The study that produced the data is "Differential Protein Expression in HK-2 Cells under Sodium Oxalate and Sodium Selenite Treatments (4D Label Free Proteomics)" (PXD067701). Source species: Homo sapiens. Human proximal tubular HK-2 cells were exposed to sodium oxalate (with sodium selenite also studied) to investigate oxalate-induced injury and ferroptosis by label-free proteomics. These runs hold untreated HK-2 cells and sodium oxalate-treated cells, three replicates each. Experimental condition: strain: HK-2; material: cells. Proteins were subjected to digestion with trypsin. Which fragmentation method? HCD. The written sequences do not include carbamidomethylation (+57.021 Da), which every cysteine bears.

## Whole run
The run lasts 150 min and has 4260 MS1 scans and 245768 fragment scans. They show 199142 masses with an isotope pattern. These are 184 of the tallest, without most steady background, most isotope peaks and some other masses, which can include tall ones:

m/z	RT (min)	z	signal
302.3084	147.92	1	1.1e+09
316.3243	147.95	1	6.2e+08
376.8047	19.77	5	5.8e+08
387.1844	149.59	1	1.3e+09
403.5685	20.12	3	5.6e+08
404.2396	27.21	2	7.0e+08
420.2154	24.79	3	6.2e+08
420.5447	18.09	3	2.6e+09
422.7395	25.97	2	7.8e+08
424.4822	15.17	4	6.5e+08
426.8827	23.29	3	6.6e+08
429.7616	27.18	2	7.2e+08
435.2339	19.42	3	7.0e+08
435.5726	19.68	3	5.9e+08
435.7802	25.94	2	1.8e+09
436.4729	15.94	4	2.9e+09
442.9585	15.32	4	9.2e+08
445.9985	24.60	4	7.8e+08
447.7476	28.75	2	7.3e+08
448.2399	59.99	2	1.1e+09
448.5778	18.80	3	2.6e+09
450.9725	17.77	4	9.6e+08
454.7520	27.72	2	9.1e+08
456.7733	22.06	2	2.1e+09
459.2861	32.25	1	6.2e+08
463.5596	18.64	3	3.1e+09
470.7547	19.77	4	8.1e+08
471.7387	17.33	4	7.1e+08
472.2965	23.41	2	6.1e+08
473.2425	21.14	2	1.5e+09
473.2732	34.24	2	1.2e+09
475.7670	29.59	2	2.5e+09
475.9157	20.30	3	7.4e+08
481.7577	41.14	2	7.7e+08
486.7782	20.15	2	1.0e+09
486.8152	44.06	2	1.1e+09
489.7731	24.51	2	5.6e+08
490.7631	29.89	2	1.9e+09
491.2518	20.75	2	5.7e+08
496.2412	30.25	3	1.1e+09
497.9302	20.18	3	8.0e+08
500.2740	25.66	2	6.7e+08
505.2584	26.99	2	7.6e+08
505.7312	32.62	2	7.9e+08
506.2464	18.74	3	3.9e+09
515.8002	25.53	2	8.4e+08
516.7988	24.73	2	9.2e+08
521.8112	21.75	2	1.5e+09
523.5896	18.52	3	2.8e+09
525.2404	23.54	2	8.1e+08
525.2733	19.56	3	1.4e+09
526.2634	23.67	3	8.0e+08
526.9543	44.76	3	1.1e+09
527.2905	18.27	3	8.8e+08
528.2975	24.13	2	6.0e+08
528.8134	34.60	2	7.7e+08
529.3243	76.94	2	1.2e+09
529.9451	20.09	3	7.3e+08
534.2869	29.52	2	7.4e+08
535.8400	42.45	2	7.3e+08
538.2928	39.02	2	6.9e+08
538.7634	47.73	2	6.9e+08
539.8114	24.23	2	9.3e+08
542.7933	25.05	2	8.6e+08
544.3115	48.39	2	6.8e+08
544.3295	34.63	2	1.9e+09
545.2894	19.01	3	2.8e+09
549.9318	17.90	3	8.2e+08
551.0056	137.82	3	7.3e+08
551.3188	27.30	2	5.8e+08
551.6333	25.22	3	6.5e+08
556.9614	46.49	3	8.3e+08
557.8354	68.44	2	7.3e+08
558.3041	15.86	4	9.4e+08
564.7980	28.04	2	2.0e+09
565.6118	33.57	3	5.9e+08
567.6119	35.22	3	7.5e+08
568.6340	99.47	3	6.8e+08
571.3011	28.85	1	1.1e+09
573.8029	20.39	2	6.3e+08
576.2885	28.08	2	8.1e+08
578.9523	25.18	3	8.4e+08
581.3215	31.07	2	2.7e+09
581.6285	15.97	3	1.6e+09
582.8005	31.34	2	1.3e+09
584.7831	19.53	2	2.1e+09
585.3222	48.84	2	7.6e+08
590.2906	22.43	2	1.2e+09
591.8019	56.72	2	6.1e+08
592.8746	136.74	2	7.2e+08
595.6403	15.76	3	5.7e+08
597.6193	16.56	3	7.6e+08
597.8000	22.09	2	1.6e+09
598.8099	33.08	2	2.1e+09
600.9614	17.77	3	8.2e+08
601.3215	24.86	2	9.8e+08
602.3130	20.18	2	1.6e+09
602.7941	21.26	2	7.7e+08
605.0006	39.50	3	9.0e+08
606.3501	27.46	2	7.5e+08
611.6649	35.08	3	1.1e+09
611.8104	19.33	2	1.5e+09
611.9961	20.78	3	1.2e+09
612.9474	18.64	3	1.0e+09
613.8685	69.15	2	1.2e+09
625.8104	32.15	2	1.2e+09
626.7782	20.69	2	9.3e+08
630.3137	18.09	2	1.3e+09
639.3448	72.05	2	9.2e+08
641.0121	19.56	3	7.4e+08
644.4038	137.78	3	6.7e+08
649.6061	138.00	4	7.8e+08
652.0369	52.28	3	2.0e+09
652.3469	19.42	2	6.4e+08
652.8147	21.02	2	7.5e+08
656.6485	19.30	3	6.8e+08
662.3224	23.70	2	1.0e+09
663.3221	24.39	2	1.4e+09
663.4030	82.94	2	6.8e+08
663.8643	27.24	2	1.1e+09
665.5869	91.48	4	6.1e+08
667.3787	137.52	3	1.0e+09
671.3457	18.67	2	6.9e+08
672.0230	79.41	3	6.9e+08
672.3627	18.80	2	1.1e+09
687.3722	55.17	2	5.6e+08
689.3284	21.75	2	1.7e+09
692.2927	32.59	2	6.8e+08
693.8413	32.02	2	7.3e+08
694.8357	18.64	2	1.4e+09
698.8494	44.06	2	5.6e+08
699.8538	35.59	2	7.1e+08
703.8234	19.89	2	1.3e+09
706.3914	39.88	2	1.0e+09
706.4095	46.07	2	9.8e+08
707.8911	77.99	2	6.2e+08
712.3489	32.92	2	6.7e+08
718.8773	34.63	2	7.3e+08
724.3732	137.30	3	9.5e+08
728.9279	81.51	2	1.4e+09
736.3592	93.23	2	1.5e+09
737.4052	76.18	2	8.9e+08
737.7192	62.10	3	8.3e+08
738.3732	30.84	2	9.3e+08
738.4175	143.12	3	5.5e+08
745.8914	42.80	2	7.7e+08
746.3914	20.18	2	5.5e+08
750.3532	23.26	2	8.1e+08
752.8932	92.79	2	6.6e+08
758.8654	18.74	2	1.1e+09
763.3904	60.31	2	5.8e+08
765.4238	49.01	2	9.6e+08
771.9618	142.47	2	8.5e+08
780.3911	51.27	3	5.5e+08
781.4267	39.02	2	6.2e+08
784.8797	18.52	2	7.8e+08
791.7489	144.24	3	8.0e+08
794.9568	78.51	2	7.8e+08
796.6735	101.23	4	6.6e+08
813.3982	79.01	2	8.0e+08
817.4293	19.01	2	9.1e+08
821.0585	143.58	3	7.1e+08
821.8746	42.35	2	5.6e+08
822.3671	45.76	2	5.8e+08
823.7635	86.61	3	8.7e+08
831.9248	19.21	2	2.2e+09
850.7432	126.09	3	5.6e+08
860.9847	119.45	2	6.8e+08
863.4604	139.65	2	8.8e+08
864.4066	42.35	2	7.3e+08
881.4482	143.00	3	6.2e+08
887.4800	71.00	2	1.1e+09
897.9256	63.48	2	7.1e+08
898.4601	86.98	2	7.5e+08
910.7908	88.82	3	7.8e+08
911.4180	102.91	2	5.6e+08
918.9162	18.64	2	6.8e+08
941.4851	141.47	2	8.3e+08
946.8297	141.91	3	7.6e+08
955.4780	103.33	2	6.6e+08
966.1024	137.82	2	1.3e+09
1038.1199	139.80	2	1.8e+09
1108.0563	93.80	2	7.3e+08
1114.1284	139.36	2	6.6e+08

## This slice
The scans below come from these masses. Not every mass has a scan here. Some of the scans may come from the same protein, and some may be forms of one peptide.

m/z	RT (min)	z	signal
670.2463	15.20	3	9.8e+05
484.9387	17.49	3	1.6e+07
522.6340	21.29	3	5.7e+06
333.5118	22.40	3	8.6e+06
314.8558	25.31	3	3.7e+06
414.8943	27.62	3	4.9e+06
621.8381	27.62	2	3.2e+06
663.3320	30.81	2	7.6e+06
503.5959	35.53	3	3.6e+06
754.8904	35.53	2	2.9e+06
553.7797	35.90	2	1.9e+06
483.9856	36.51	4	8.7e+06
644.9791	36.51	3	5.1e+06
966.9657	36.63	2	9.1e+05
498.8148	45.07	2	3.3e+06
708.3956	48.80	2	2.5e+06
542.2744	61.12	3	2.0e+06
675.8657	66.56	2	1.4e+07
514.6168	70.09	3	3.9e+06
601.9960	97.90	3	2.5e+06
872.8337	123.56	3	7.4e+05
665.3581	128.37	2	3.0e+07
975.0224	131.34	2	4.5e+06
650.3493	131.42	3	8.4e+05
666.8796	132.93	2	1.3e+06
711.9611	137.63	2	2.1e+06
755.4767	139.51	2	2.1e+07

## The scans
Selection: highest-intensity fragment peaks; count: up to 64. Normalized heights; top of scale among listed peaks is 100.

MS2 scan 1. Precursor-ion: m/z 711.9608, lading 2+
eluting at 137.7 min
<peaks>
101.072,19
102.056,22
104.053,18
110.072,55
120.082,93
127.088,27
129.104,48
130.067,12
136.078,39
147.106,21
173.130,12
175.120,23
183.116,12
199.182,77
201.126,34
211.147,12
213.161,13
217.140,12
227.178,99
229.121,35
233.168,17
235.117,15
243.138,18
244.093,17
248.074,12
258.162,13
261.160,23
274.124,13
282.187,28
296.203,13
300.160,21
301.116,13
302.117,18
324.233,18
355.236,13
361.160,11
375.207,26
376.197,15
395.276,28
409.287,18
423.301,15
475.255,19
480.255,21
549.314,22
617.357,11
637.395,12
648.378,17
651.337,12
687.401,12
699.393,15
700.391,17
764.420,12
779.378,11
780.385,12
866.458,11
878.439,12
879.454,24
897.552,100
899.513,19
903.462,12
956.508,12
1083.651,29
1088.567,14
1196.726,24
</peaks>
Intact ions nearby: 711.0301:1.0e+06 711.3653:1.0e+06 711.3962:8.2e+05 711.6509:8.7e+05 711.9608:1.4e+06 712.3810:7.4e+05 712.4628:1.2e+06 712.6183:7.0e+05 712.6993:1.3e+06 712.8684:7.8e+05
Top candidate: ILLSVPLLVVDNK 99%
Protein: Coatomer subunit alpha (COPA, P53621)
Assigned peaks: 897.55 -> y(8)+, 227.18 -> b(2)+, 199.18 -> a(2)+, 129.10 -> y(1)-H2O+, 1083.65 -> y(10)+, 1196.73 -> y(11)+, 261.16 -> y(2)+, 475.26 -> y(4)+, 324.23 -> internal PLL, 409.29 -> b(4)-H2O+, 423.30 -> internal VPLL, 687.40 -> y(6)+, 637.40 -> internal PLLVVD

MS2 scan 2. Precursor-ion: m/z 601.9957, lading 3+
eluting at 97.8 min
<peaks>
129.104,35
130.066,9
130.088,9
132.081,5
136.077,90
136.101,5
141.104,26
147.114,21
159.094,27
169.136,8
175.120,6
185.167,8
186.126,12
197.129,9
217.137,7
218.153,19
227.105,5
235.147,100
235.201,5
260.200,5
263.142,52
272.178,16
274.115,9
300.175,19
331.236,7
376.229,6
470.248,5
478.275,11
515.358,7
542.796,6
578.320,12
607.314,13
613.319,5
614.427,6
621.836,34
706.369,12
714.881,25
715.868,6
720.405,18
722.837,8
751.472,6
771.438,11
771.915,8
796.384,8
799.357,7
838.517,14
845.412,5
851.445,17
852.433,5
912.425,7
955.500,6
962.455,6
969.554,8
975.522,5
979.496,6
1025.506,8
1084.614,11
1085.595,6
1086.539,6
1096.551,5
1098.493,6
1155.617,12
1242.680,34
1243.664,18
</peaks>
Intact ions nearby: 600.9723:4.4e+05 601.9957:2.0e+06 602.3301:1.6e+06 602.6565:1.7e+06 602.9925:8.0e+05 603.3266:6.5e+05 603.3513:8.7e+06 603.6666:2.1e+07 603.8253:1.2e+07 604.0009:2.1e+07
Top candidate: YVIWSADMSHVALLAK 99%
Protein: Coatomer subunit alpha (COPA, P53621)
Assigned peaks: 235.15 -> a(2)+, 136.08 -> Imm-Y, 263.14 -> b(2)+, 129.10 -> y(1)-H2O+, 621.84 -> y(12)++, 1242.68 -> y(12)+, 159.09 -> Imm-W, 714.88 -> y(13)++, 147.11 -> y(1)+, 218.15 -> y(2)+, 300.18 -> internal IW, 272.18 -> internal IW-CO, 838.52 -> y(8)+, 1155.62 -> y(11)+, 706.37 -> y(13)-NH3++, 578.32 -> y(11)++, 130.09 -> y(1)-NH3+, 969.55 -> y(9)+, 515.36 -> y(5)+, 331.24 -> y(3)+, 376.23 -> b(3)+, 542.80 -> y(10)++, 751.47 -> y(7)+, 614.43 -> y(6)+, 613.32 -> y(12)-NH3++

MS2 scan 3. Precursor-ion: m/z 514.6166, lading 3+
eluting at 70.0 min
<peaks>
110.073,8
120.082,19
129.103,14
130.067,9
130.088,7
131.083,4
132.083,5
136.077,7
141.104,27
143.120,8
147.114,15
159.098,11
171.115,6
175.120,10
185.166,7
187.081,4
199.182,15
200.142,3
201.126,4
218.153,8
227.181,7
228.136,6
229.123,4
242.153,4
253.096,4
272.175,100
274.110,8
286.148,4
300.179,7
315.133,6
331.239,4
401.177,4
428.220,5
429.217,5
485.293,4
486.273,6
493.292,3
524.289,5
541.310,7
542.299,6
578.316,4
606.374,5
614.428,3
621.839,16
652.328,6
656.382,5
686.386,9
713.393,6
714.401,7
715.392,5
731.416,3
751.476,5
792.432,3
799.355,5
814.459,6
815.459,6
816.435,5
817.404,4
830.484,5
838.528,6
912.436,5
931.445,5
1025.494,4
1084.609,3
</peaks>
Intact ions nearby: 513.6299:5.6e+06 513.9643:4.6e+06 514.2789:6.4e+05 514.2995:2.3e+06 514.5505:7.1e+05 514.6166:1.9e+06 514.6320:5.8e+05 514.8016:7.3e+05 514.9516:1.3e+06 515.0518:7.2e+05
Against scan 2, this peptide measures about 262.14 Da lighter. Recurring here: that scan's y(1)+, y(2)+, y(3)+, y(6)+, y(7)+, y(8)+, y(11)++ and y(12)++.
Top candidate: IWSADMSHVALLAK 99%
Protein: Coatomer subunit alpha (COPA, P53621)
Assigned peaks: 272.18 -> a(2)+, 621.84 -> y(12)++, 147.11 -> y(1)+, 129.10 -> y(1)-H2O+, 218.15 -> y(2)+, 110.07 -> Imm-H, 130.09 -> y(1)-NH3+, 300.18 -> b(2)+, 838.53 -> y(8)+, 751.48 -> y(7)+, 485.29 -> y(9)++, 201.13 -> y(2)-NH3+, 331.24 -> y(3)+, 578.32 -> y(11)++, 614.43 -> y(6)+, 1084.61 -> y(10)+, 200.14 -> y(2)-H2O+

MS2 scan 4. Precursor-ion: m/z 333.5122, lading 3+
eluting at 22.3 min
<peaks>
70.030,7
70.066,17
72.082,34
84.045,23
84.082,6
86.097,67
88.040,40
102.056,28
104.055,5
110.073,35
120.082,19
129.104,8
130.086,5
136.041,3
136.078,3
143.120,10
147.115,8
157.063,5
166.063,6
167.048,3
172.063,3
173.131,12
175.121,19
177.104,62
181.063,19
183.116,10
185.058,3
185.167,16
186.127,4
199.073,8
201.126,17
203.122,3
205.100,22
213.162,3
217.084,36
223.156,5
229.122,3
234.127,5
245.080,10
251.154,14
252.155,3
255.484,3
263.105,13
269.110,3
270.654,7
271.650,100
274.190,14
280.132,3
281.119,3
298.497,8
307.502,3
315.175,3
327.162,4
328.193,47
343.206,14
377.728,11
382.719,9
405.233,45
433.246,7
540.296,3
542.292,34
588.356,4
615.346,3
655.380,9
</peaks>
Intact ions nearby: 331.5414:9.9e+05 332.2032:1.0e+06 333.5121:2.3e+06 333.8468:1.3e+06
Top candidate: DEVLHMVR 99%
Protein: Coatomer subunit alpha (COPA, P53621)
Assigned peaks: 271.65 -> y(4)++, 86.10 -> Imm-L/I, 328.19 -> y(5)++, 405.23 -> y(3)+, 88.04 -> a(1)+, 217.08 -> a(2)+, 110.07 -> Imm-H, 72.08 -> Imm-V, 542.29 -> y(4)+, 102.06 -> Imm-E, 84.05 -> Imm-E-H2O, 175.12 -> y(1)+, 201.13 -> internal EV-CO, 185.17 -> internal VL-CO, 274.19 -> y(2)+, 251.15 -> internal LH, 377.73 -> y(6)++, 245.08 -> b(2)+, 655.38 -> y(5)+, 433.25 -> y(7)-H2O++, 223.16 -> internal LH-CO, 104.06 -> Imm-M, 213.16 -> internal VL, 229.12 -> internal EV, 203.12 -> y(3)++, 269.11 -> internal HM, 252.16 -> y(6)+++

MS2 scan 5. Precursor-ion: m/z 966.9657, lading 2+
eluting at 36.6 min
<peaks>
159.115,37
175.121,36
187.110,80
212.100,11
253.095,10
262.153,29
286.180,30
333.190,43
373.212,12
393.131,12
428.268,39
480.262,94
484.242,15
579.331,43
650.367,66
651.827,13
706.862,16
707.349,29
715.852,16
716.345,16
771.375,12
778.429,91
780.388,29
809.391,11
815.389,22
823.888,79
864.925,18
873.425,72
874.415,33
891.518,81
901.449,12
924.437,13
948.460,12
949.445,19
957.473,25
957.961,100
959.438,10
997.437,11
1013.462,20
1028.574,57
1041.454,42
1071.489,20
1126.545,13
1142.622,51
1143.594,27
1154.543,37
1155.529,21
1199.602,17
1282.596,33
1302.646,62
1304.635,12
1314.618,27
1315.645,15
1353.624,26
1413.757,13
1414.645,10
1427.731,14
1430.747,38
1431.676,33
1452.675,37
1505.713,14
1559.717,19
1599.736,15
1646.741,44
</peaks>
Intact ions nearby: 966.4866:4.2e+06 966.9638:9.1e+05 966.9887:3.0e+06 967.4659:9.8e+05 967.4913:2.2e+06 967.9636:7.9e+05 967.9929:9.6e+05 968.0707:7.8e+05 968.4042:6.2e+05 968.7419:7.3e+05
Top candidate: MCTLIDKFDEHDGPVR 90%
Protein: Coatomer subunit alpha (COPA, P53621)
Assigned peaks: 957.96 -> p-H2O++, 428.27 -> y(4)+, 175.12 -> y(1)+, 1314.62 -> y(11)+, 1071.49 -> y(9)+, 1199.60 -> y(10)+, 1427.73 -> y(12)+, 924.44 -> y(8)+, 393.13 -> b(3)+, 901.45 -> y(15)++, 809.39 -> y(7)+
Likely also present: SVVSEQCNHLQAVFASR, charge 2, m/z 966.49; its peaks: 187.11 -> b(2)+, 262.15 -> y(2)+, 286.18 -> b(3)+, 333.19 -> y(3)+, 373.21 -> b(4)+, 480.26 -> y(4)+, 579.33 -> y(5)+, 650.37 -> y(6)+, 778.43 -> y(7)+, 891.52 -> y(8)+, 1028.57 -> y(9)+, 1041.45 -> b(9)+, 1142.62 -> y(10)+, 1154.54 -> b(10)+, 1282.60 -> b(11)+, 1302.65 -> y(11)+

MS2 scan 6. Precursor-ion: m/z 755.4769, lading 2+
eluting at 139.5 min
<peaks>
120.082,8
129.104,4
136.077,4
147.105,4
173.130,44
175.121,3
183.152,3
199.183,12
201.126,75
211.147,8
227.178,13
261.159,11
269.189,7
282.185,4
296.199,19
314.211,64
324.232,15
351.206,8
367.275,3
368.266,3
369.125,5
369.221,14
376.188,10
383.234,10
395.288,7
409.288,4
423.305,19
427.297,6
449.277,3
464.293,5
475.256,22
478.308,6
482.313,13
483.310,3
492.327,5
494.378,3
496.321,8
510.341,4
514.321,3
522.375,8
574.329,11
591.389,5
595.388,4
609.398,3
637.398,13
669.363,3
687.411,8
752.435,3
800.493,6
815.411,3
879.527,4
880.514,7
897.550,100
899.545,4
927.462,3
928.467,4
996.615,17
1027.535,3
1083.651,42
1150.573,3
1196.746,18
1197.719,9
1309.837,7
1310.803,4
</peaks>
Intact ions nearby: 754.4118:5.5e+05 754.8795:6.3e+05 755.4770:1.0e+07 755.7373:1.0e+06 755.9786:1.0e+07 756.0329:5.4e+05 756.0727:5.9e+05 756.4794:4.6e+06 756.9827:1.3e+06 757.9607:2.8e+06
Against scan 1, the neutral mass is about 87.03 Da heavier. Shared peaks include scan 1's y(2)+, y(4)+, y(6)+, y(8)+, y(10)+ and y(11)+. Shifted by that mass: that scan's b(2)+ to 314.21 (b(3)+ here).
Top candidate: SILLSVPLLVVDNK 99%
Protein: Coatomer subunit alpha (COPA, P53621)
Assigned peaks: 897.55 -> y(8)+, 201.13 -> b(2)+, 314.21 -> b(3)+, 173.13 -> a(2)+, 1083.65 -> y(10)+, 475.26 -> y(4)+, 296.20 -> b(3)-H2O+, 423.31 -> internal VPLL, 1196.75 -> y(11)+, 996.62 -> y(9)+, 324.23 -> internal PLL, 227.18 -> internal IL, 637.40 -> internal PLLVVD, 199.18 -> internal IL-CO, 574.33 -> y(5)+, 261.16 -> y(2)+, 376.19 -> y(3)+, 211.15 -> internal PL, 496.32 -> b(5)-H2O+, 687.41 -> y(6)+, 1309.84 -> y(12)+, 880.51 -> y(8)-NH3+, 427.30 -> b(4)+, 800.49 -> y(7)+, 879.53 -> y(8)-H2O+, 129.10 -> y(1)-H2O+, 409.29 -> b(4)-H2O+, 595.39 -> b(6)-H2O+, 514.32 -> b(5)+, 183.15 -> internal PL-CO, 449.28 -> y(8)++

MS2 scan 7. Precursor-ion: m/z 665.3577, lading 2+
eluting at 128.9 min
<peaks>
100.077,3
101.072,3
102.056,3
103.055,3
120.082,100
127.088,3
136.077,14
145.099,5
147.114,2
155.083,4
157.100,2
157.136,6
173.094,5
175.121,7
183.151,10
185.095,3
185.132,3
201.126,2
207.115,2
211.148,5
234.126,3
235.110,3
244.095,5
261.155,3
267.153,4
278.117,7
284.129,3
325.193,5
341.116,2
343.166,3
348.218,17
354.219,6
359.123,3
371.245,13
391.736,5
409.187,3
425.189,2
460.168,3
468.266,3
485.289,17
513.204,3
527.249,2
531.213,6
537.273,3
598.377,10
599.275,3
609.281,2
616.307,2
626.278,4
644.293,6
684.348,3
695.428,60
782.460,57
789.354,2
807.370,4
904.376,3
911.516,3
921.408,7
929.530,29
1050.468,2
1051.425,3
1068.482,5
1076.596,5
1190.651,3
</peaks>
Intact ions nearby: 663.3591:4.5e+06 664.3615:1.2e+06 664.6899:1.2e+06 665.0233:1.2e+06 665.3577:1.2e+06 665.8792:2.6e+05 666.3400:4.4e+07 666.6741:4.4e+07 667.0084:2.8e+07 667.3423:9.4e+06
Top candidate: none found

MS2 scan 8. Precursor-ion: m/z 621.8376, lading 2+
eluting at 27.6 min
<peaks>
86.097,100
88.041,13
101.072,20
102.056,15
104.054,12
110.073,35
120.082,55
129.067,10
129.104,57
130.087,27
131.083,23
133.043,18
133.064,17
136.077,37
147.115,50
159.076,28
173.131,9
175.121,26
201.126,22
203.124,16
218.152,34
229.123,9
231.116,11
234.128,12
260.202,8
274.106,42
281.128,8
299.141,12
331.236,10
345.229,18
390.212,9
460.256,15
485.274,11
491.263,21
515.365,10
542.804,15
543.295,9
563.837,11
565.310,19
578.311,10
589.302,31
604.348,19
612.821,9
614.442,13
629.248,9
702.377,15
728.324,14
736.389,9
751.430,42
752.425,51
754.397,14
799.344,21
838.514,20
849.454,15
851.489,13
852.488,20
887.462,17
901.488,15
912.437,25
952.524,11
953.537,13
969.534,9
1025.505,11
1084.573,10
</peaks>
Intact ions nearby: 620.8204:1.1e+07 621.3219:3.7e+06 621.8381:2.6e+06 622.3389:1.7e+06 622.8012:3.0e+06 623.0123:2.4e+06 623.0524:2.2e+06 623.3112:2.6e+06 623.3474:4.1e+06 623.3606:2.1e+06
Against scan 3, the neutral mass is about 299.17 Da lighter. The peaks in common include scan 3's y(1)+, y(2)+, y(3)+, y(8)+ and y(11)++.
Top candidate: SADMSHVALLAK 99%
Protein: Coatomer subunit alpha (COPA, P53621)
Assigned peaks: 86.10 -> Imm-L/I, 129.10 -> y(1)-H2O+, 147.12 -> y(1)+, 274.11 -> b(3)+, 110.07 -> Imm-H, 218.15 -> y(2)+, 159.08 -> b(2)+, 130.09 -> y(1)-NH3+, 912.44 -> b(9)+, 131.08 -> a(2)+, 201.13 -> y(2)-NH3+, 799.34 -> b(8)+, 838.51 -> y(8)+, 542.80 -> y(10)++, 88.04 -> Imm-D, 104.05 -> Imm-M, 485.27 -> y(9)++, 952.52 -> y(9)-NH3+, 1025.51 -> b(10)+, 578.31 -> y(11)++, 331.24 -> y(3)+, 1084.57 -> y(10)+, 612.82 -> p-H2O++

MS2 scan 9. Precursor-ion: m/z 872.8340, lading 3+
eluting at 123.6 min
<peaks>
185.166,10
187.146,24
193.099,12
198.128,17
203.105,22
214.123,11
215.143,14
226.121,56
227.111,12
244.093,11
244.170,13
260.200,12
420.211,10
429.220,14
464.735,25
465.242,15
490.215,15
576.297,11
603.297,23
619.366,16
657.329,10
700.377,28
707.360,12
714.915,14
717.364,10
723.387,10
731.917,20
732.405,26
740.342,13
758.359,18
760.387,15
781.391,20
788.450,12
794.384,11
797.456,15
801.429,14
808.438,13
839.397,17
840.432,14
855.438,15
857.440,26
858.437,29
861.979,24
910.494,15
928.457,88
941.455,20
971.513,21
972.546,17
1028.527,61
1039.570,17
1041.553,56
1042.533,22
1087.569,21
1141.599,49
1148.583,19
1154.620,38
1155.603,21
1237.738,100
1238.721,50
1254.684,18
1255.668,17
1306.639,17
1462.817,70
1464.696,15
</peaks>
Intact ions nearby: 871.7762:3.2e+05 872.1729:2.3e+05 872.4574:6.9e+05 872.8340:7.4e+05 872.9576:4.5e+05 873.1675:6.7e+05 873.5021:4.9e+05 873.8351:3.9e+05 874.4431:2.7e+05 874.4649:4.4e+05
Top candidate: VHTSTMTVAILPQPTEINLVINPK 90%
Protein: Peptide chain release factor 1-like, mitochondrial (MTRF1L, Q9UGC7)
Assigned peaks: 1237.74 -> y(11)+, 928.46 -> b(9)+, 1462.82 -> y(13)+, 1041.55 -> b(10)+, 1154.62 -> b(11)+, 857.44 -> b(8)+, 464.74 -> b(9)++, 731.92 -> y(13)++, 758.36 -> b(7)+, 839.40 -> b(8)-H2O+, 619.37 -> y(11)++, 910.49 -> b(17)++, 429.22 -> b(8)++, 244.17 -> y(2)+, 740.34 -> b(7)-H2O+, 788.45 -> y(14)++, 420.21 -> b(8)-H2O++

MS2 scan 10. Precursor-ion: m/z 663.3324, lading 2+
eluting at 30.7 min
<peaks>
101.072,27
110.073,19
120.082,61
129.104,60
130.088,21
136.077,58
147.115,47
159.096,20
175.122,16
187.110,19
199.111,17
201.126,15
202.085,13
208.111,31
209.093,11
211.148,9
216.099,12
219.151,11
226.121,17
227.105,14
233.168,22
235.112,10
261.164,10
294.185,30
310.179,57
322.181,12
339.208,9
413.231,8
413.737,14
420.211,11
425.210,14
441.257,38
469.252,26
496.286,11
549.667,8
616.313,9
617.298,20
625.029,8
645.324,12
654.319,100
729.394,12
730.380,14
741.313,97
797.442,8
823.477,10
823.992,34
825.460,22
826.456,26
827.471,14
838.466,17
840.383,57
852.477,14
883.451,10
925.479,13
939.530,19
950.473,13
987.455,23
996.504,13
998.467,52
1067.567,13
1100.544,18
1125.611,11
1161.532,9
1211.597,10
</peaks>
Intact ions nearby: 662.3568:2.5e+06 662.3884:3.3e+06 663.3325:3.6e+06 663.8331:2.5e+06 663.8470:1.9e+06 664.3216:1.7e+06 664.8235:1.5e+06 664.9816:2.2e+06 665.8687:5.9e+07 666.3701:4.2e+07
Top candidate: QPLFVSGGDDYK 99%
Protein: Coatomer subunit alpha (COPA, P53621)
Assigned peaks: 654.32 -> p-H2O++, 741.31 -> y(7)+, 120.08 -> Imm-F, 129.10 -> y(1)-H2O+, 136.08 -> Imm-Y, 310.18 -> y(2)+, 840.38 -> y(8)+, 998.47 -> b(10)-H2O+, 147.12 -> y(1)+, 208.11 -> b(2)-H2O+, 101.07 -> a(1)+, 469.25 -> b(4)-NH3+, 987.46 -> y(9)+, 233.17 -> internal LF-CO, 130.09 -> y(1)-NH3+, 187.11 -> internal VS, 1100.54 -> y(10)+, 226.12 -> b(2)+, 425.21 -> y(3)+, 202.09 -> internal SGG, 322.18 -> b(3)-NH3+, 729.39 -> b(7)+, 209.09 -> b(2)-NH3+, 883.45 -> b(9)-H2O+, 261.16 -> internal LF, 211.15 -> internal PL, 1161.53 -> b(11)-H2O+, 339.21 -> b(3)+

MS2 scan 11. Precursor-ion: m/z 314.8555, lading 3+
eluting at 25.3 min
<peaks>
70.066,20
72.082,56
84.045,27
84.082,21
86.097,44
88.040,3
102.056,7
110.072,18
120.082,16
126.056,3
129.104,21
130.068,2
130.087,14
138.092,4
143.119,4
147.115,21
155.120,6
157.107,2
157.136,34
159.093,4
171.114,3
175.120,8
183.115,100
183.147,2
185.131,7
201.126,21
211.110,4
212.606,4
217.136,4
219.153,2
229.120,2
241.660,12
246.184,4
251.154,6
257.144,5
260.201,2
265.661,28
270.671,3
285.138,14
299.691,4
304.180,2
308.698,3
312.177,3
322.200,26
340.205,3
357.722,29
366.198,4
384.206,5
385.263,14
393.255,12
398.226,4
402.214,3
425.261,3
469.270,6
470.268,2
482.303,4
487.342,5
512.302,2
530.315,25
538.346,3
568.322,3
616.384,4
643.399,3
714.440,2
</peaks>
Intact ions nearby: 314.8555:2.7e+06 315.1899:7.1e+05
Top candidate: EVALHFVK 99%
Protein: Coatomer subunit alpha (COPA, P53621)
Assigned peaks: 72.08 -> Imm-V, 86.10 -> Imm-L/I, 157.14 -> internal AL-CO, 357.72 -> y(6)++, 265.66 -> y(4)++, 84.05 -> Imm-E-H2O, 322.20 -> y(5)++, 530.32 -> y(4)+, 147.12 -> y(1)+, 129.10 -> y(1)-H2O+, 201.13 -> a(2)+, 84.08 -> Imm-K-NH3, 110.07 -> Imm-H, 120.08 -> Imm-F, 130.09 -> y(1)-NH3+, 285.14 -> internal HF, 393.26 -> y(3)+, 102.06 -> a(1)+, 185.13 -> internal AL, 251.15 -> internal LH, 384.21 -> internal HFV, 257.14 -> internal HF-CO, 211.11 -> b(2)-H2O+, 143.12 -> internal VA-CO, 246.18 -> y(2)+, 398.23 -> internal LHF, 643.40 -> y(5)+, 171.11 -> internal VA, 714.44 -> y(6)+, 229.12 -> b(2)+, 512.30 -> y(4)-H2O+

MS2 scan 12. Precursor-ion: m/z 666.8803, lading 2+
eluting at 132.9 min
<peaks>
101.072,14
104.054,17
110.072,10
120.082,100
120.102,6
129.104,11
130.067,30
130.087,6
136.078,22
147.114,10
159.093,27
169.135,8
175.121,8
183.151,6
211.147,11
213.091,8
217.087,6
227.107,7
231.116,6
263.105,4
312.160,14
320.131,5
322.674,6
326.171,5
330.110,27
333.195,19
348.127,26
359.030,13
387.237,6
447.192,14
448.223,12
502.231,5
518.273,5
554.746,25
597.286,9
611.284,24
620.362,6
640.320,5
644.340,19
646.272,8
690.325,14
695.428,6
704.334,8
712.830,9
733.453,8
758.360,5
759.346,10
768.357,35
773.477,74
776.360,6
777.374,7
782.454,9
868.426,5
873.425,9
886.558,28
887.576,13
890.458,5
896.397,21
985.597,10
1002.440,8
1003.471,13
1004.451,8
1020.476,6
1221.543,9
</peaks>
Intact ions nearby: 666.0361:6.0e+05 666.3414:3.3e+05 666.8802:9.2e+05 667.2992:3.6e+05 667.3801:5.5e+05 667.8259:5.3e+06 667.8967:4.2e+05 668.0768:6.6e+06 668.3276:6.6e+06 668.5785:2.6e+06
Top candidate: DTMVLPIIQFR 60% or anything else 40%
Protein: DCC-interacting protein 13-beta (APPL2, Q8NEU8), if the peptide is right
Assigned peaks: 120.08 -> Imm-F, 773.48 -> y(6)+, 886.56 -> y(7)+, 330.11 -> b(3)-H2O+, 348.13 -> b(3)+, 104.05 -> Imm-M, 101.07 -> Imm-Q, 447.19 -> b(4)+, 175.12 -> y(1)+, 217.09 -> b(2)+, 387.24 -> y(6)++, 320.13 -> a(3)+

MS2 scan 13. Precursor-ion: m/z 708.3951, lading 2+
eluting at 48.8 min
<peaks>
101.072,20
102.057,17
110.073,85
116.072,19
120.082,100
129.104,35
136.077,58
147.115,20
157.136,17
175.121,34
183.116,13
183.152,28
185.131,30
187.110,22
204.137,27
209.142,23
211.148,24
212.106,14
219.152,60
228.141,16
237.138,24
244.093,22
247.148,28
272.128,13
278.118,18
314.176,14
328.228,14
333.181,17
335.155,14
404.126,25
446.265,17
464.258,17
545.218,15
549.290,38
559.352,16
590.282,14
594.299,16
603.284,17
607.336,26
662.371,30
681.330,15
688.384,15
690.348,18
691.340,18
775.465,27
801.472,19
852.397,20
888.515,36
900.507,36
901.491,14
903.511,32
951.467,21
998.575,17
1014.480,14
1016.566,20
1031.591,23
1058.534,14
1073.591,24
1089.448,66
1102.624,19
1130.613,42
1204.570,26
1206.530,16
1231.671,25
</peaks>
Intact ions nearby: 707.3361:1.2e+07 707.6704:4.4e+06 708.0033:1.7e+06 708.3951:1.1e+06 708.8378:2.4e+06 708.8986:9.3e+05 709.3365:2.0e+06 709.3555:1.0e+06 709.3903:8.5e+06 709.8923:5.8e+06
Top candidate: IAEAQQLITICR 99%
Protein: Coatomer subunit alpha (COPA, P53621)
Assigned peaks: 549.29 -> y(4)+, 175.12 -> y(1)+, 903.51 -> y(7)+, 662.37 -> y(5)+, 185.13 -> b(2)+, 775.47 -> y(6)+, 607.34 -> y(10)-H2O++, 1231.67 -> y(10)+, 1031.59 -> y(8)+, 101.07 -> Imm-Q, 1102.62 -> y(9)+, 157.14 -> a(2)+, 102.06 -> Imm-E, 314.18 -> b(3)+, 335.16 -> y(2)+

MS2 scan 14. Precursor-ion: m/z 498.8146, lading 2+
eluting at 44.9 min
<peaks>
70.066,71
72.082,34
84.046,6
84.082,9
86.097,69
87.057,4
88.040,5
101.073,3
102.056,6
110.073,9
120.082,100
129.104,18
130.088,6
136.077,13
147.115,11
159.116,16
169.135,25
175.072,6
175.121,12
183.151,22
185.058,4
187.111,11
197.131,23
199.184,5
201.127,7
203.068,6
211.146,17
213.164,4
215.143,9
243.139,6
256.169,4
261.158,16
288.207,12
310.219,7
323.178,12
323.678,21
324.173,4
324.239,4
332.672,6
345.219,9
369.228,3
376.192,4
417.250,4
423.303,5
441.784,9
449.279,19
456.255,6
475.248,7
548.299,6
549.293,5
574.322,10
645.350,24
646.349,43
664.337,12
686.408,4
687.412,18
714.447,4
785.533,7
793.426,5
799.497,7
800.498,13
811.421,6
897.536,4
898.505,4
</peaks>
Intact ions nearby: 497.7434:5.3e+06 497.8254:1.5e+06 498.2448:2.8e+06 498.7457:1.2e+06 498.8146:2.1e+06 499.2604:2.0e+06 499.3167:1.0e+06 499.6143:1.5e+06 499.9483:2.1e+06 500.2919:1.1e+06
Relative to scan 6, this peptide measures about 513.32 Da lighter. Recurring here: that scan's y(2)+, y(3)+, y(5)+, y(6)+, y(7)+ and y(8)++.
Top candidate: VPLLVVDNK 99%
Protein: Coatomer subunit alpha (COPA, P53621)
Assigned peaks: 70.07 -> Imm-P, 86.10 -> Imm-L/I, 72.08 -> Imm-V, 169.14 -> a(2)+, 197.13 -> b(2)+, 449.28 -> y(8)++, 687.41 -> y(6)+, 129.10 -> y(1)-H2O+, 261.16 -> y(2)+, 800.50 -> y(7)+, 147.12 -> y(1)+, 574.32 -> y(5)+, 84.08 -> Imm-K-NH3, 310.22 -> b(3)+, 130.09 -> y(1)-NH3+, 88.04 -> Imm-D, 423.30 -> b(4)+, 87.06 -> Imm-N, 376.19 -> y(3)+

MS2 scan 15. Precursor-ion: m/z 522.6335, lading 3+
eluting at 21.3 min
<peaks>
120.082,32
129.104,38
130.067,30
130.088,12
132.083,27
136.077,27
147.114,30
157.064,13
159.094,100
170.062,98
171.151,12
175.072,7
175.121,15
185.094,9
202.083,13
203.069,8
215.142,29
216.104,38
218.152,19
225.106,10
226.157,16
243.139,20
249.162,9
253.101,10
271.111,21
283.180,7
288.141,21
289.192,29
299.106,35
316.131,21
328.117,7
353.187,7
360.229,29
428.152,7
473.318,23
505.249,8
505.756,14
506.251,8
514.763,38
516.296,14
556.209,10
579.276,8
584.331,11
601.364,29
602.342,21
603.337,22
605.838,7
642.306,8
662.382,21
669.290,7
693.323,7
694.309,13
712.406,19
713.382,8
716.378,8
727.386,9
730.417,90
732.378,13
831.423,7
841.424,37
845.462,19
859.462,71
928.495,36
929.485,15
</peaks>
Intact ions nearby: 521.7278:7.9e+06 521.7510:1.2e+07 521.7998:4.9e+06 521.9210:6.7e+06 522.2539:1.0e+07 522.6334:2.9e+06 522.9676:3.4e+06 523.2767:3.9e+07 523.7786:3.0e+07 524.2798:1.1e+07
Top candidate: LELGPKPEVAQQTR 80% or anything else 20%
Protein: Coatomer subunit alpha (COPA, P53621), if the peptide is right
Assigned peaks: 928.50 -> y(8)+, 215.14 -> a(2)+, 662.38 -> y(12)++, 243.14 -> b(2)+, 175.12 -> y(1)+, 605.84 -> y(11)++

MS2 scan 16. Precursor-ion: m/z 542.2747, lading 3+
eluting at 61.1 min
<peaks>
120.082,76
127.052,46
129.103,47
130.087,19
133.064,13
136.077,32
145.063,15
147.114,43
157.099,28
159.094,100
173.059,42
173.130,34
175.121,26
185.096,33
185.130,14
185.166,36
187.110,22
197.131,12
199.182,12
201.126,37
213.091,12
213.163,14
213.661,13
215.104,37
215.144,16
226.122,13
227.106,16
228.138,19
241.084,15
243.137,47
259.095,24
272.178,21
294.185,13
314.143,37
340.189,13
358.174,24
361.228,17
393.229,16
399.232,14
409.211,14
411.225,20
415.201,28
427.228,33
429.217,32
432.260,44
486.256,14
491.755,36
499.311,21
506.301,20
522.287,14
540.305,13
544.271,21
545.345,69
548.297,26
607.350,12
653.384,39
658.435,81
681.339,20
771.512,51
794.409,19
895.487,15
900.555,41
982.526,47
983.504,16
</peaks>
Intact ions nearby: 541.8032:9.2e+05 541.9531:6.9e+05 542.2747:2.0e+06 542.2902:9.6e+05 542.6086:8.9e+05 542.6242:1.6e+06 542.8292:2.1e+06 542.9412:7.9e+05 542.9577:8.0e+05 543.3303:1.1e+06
Top candidate: GDEEVISTLHYFSK 99%
Protein: DCC-interacting protein 13-beta (APPL2, Q8NEU8)
Assigned peaks: 120.08 -> Imm-F, 129.10 -> y(1)-H2O+, 147.11 -> y(1)+, 173.06 -> b(2)+, 491.76 -> y(8)++, 136.08 -> Imm-Y, 548.30 -> y(9)++, 544.27 -> y(4)+, 681.34 -> y(5)+, 130.09 -> y(1)-NH3+, 794.41 -> y(6)+, 145.06 -> a(2)+

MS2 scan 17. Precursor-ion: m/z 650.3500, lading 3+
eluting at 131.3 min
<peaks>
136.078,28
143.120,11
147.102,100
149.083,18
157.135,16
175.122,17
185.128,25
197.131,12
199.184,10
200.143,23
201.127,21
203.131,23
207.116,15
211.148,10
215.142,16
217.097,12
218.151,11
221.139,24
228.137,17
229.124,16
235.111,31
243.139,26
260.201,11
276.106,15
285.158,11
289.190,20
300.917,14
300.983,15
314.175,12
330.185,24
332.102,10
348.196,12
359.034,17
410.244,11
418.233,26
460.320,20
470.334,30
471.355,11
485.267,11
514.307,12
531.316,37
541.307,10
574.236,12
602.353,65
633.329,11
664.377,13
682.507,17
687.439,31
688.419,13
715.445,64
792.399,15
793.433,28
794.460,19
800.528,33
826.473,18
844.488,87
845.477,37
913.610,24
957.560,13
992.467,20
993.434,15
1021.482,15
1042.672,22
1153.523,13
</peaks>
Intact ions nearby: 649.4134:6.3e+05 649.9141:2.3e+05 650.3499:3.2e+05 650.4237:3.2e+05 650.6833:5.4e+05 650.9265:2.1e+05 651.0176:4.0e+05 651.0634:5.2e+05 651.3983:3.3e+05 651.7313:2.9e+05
Top candidate: FSLALECGNIEIALEAAK 99%
Protein: Coatomer subunit alpha (COPA, P53621)
Assigned peaks: 844.49 -> y(8)+, 602.35 -> y(6)+, 715.45 -> y(7)+, 531.32 -> y(5)+, 235.11 -> b(2)+, 418.23 -> y(4)+, 330.19 -> b(3)-H2O+, 200.14 -> y(2)-H2O+, 201.13 -> y(2)-NH3+, 289.19 -> y(3)+, 992.47 -> b(9)+, 826.47 -> y(8)-H2O+, 792.40 -> y(15)-H2O++, 207.12 -> a(2)+, 957.56 -> y(9)+, 514.31 -> b(5)-H2O+, 348.20 -> b(3)+, 314.18 -> internal ALE, 217.10 -> b(2)-H2O+, 285.16 -> internal GNI, 218.15 -> y(2)+

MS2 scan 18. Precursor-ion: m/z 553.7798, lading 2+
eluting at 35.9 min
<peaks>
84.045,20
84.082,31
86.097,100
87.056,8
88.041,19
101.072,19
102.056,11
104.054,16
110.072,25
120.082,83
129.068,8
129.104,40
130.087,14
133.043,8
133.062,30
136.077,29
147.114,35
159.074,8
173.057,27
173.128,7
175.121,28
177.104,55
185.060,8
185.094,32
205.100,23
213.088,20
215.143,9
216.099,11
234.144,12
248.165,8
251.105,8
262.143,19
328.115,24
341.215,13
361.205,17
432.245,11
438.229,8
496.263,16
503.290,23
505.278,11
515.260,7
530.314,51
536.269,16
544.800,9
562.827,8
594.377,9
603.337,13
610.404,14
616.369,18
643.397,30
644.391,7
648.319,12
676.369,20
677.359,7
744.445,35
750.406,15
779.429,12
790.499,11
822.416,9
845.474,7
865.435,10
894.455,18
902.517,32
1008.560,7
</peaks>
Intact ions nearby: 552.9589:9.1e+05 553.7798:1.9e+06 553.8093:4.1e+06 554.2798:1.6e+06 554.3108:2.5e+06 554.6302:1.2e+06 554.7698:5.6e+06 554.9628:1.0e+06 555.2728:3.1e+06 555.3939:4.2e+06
Top candidate: DPDYLAAVDK 99%
Protein: Beta-galactosidase (GLB1, P16278)
Assigned peaks: 86.10 -> Imm-L/I, 129.10 -> y(1)-H2O+, 147.11 -> y(1)+, 185.09 -> a(2)+, 84.08 -> Imm-K-NH3, 136.08 -> Imm-Y, 328.12 -> b(3)+, 503.29 -> y(5)+, 213.09 -> b(2)+, 262.14 -> y(2)+, 88.04 -> a(1)+, 616.37 -> y(6)+, 894.46 -> y(8)+, 361.21 -> y(3)+, 496.26 -> y(9)++, 130.09 -> y(1)-NH3+, 779.43 -> y(7)+, 432.25 -> y(4)+

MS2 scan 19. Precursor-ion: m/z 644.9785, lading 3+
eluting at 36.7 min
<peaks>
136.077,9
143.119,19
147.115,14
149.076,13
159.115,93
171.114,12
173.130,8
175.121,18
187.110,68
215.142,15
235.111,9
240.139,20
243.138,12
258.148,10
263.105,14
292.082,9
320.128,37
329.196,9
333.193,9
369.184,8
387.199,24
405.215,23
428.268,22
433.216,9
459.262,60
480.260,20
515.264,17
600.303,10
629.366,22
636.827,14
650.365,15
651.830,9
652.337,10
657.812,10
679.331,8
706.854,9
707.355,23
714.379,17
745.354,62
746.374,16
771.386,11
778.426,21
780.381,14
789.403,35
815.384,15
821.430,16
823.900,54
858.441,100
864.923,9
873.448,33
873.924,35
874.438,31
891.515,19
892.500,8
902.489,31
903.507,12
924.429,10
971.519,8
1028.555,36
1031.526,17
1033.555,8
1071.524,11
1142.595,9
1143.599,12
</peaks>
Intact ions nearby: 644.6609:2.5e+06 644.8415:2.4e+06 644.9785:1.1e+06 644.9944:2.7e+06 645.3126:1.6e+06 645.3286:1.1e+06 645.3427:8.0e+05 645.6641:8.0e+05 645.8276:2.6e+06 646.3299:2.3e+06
Same neutral mass as scan 5, at another charge and at about the same time. Recurring here: that scan's y(1)+, y(4)+ and y(8)+.
Top candidate: MCTLIDKFDEHDGPVR 90%
Protein: Coatomer subunit alpha (COPA, P53621)
Assigned peaks: 428.27 -> y(4)+, 175.12 -> y(1)+, 821.43 -> y(14)++, 600.30 -> y(10)++, 924.43 -> y(8)+, 657.81 -> y(11)++, 292.08 -> b(2)+
Likely also present: SVVSEQCNHLQAVFASR, charge 3, m/z 644.66; its peaks: 187.11 -> b(2)+, 333.19 -> y(3)+, 480.26 -> y(4)+, 778.43 -> y(7)+, 891.52 -> y(8)+

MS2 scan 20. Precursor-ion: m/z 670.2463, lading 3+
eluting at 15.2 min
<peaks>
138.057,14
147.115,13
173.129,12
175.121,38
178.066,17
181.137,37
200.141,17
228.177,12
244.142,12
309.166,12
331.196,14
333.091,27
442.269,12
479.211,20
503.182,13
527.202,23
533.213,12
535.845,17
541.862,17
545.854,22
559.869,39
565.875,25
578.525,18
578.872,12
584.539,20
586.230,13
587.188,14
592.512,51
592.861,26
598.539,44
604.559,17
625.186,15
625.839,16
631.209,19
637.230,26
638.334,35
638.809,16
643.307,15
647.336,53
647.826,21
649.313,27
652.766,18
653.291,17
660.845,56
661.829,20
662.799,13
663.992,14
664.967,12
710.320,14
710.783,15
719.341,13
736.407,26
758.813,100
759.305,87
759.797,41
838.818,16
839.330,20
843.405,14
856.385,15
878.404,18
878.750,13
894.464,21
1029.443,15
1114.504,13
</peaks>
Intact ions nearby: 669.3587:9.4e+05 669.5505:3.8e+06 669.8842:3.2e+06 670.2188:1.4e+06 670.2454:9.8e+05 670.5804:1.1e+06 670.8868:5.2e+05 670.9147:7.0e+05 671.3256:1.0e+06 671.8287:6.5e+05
Top candidate: GDCCPDCDGEGHGIGSCR 90%
Protein: Isoform 4 of Kielin/chordin-like protein (KCP, Q6ZWJ8-4)
Assigned peaks: 758.81 -> y(14)++, 175.12 -> y(1)+, 649.31 -> y(6)+, 333.09 -> b(3)+, 479.21 -> y(4)+, 652.77 -> y(12)++, 838.82 -> y(15)++, 1029.44 -> y(10)+, 843.41 -> y(8)+

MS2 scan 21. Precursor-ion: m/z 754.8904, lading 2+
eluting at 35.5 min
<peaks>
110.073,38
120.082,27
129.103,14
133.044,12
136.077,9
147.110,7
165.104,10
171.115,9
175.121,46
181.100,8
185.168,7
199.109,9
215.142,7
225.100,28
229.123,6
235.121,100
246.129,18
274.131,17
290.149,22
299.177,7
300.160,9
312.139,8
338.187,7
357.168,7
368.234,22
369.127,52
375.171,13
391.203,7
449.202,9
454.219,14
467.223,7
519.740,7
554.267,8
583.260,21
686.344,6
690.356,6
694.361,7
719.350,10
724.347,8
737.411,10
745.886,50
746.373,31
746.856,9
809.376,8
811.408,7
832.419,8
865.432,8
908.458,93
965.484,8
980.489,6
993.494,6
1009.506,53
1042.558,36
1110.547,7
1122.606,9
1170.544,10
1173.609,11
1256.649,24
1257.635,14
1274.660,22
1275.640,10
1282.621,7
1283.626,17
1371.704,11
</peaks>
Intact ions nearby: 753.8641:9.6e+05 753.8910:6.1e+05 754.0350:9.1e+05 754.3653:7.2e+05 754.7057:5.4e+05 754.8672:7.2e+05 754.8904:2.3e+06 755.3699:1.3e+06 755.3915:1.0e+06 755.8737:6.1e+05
Top candidate: HPTMPLIVSGADDR 99%
Protein: Coatomer subunit alpha (COPA, P53621)
Assigned peaks: 235.12 -> b(2)+, 745.89 -> p-H2O++, 175.12 -> y(1)+, 110.07 -> Imm-H, 1042.56 -> y(10)+, 746.37 -> p-NH3++, 1256.65 -> y(12)-H2O+, 290.15 -> y(2)+, 1274.66 -> y(12)+, 1257.64 -> y(12)-NH3+, 1371.70 -> y(13)+, 1173.61 -> y(11)+, 719.35 -> y(7)+, 449.20 -> b(4)-H2O+, 832.42 -> y(8)+, 686.34 -> y(13)++

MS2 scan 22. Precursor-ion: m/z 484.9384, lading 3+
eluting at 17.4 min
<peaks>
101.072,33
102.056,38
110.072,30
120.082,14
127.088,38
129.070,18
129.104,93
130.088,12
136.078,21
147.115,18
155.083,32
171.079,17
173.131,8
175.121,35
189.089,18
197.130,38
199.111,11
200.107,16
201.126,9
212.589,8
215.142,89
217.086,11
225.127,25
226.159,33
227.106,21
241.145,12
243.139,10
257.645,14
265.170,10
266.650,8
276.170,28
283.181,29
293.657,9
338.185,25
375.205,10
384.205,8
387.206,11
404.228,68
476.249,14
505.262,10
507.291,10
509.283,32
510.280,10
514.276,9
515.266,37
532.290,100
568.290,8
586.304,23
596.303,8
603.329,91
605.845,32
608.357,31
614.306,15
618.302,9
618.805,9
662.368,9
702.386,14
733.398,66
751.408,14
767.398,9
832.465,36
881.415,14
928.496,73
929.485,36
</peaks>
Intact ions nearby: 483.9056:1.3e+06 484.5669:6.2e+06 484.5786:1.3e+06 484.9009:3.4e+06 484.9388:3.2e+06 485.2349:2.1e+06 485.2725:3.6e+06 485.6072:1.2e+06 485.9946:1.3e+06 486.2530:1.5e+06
Top candidate: ELGPKPEVAQQTR 99%
Protein: Coatomer subunit alpha (COPA, P53621)
Assigned peaks: 532.29 -> y(4)+, 603.33 -> y(5)+, 215.14 -> a(2)+, 928.50 -> y(8)+, 404.23 -> y(3)+, 733.40 -> b(7)-H2O+, 102.06 -> a(1)+, 127.09 -> internal GP-CO, 515.27 -> y(4)-NH3+, 832.47 -> b(8)-H2O+, 175.12 -> y(1)+, 101.07 -> Imm-Q, 226.16 -> internal PK, 155.08 -> internal GP, 283.18 -> internal GPK, 276.17 -> y(2)+, 225.13 -> b(2)-H2O+, 586.30 -> y(5)-NH3+, 227.11 -> internal PE, 200.11 -> internal AQ, 257.65 -> y(4)-H2O++, 751.41 -> b(7)+, 199.11 -> internal PE-CO, 387.21 -> y(3)-NH3+, 243.14 -> b(2)+, 293.66 -> y(5)-NH3++, 514.28 -> y(4)-H2O+, 266.65 -> y(4)++

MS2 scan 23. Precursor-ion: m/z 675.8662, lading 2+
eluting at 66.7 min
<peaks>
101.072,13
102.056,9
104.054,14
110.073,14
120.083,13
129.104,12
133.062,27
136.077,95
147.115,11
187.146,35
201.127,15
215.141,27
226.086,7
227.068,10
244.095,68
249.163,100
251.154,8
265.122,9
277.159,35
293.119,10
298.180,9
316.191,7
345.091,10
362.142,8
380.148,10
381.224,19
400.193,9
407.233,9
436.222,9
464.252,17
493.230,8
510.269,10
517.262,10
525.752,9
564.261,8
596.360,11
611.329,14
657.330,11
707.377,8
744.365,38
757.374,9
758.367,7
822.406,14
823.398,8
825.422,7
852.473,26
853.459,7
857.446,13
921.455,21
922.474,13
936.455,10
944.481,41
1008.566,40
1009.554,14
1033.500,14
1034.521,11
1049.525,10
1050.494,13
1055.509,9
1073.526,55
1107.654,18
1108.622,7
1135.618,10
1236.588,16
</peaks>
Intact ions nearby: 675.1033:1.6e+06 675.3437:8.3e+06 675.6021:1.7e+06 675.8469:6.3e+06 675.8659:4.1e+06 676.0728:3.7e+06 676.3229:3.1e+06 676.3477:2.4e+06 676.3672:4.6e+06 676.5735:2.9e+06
Top candidate: DQVGVIQFGPYK 99%
Protein: Coatomer subunit alpha (COPA, P53621)
Assigned peaks: 136.08 -> Imm-Y, 244.10 -> b(2)+, 944.48 -> b(9)+, 1008.57 -> y(9)+, 852.47 -> y(7)+, 1107.65 -> y(10)+, 464.25 -> y(4)+, 611.33 -> y(5)+, 120.08 -> Imm-F, 101.07 -> Imm-Q, 129.10 -> y(1)-H2O+, 147.12 -> y(1)+, 227.07 -> b(2)-NH3+, 400.19 -> b(4)+, 407.23 -> y(3)+, 226.09 -> b(2)-H2O+

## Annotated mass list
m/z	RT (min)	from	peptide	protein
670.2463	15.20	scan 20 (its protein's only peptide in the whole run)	GDCCPDCDGEGHGIGSCR	KCP (rests on one peptide)
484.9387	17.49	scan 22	ELGPKPEVAQQTR	COPA
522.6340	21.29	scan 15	LELGPKPEVAQQTR (uncertain)	COPA, if the peptide is right
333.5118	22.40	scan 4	DEVLHMVR	COPA
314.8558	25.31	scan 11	EVALHFVK	COPA
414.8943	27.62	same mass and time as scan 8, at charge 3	SADMSHVALLAK	COPA
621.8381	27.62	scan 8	SADMSHVALLAK	COPA
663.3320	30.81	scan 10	QPLFVSGGDDYK	COPA
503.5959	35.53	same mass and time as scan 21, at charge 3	HPTMPLIVSGADDR	COPA
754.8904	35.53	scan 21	HPTMPLIVSGADDR	COPA
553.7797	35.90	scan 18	DPDYLAAVDK	GLB1
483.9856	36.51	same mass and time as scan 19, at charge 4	MCTLIDKFDEHDGPVR	COPA
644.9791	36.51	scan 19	MCTLIDKFDEHDGPVR	COPA
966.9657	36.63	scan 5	MCTLIDKFDEHDGPVR	COPA
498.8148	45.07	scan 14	VPLLVVDNK	COPA
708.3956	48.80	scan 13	IAEAQQLITICR	COPA
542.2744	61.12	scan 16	GDEEVISTLHYFSK	APPL2
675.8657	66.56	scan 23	DQVGVIQFGPYK	COPA
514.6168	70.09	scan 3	IWSADMSHVALLAK	COPA
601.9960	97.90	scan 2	YVIWSADMSHVALLAK	COPA
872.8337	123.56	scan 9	VHTSTMTVAILPQPTEINLVINPK	MTRF1L
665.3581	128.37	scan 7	not assigned	-
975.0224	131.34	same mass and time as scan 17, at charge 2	FSLALECGNIEIALEAAK	COPA
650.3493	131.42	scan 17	FSLALECGNIEIALEAAK	COPA
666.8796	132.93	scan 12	DTMVLPIIQFR (uncertain)	APPL2, if the peptide is right
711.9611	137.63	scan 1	ILLSVPLLVVDNK	COPA
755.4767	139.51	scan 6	SILLSVPLLVVDNK	COPA

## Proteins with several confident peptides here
- Scans 1, 2, 3, 4, 5, 6, 8, 10, 11, 13, 14, 17, 19, 21, 22 and 23: 15 peptides of Coatomer subunit alpha (COPA, P53621). These scans cover residues 40-55, 63-74, 214-227, 493-508, 609-616, 636-643, 649-666, 945-956, 1031-1044, 1047-1058 and 1130-1142 of its 1224 residues. Scan 15 may belong here too.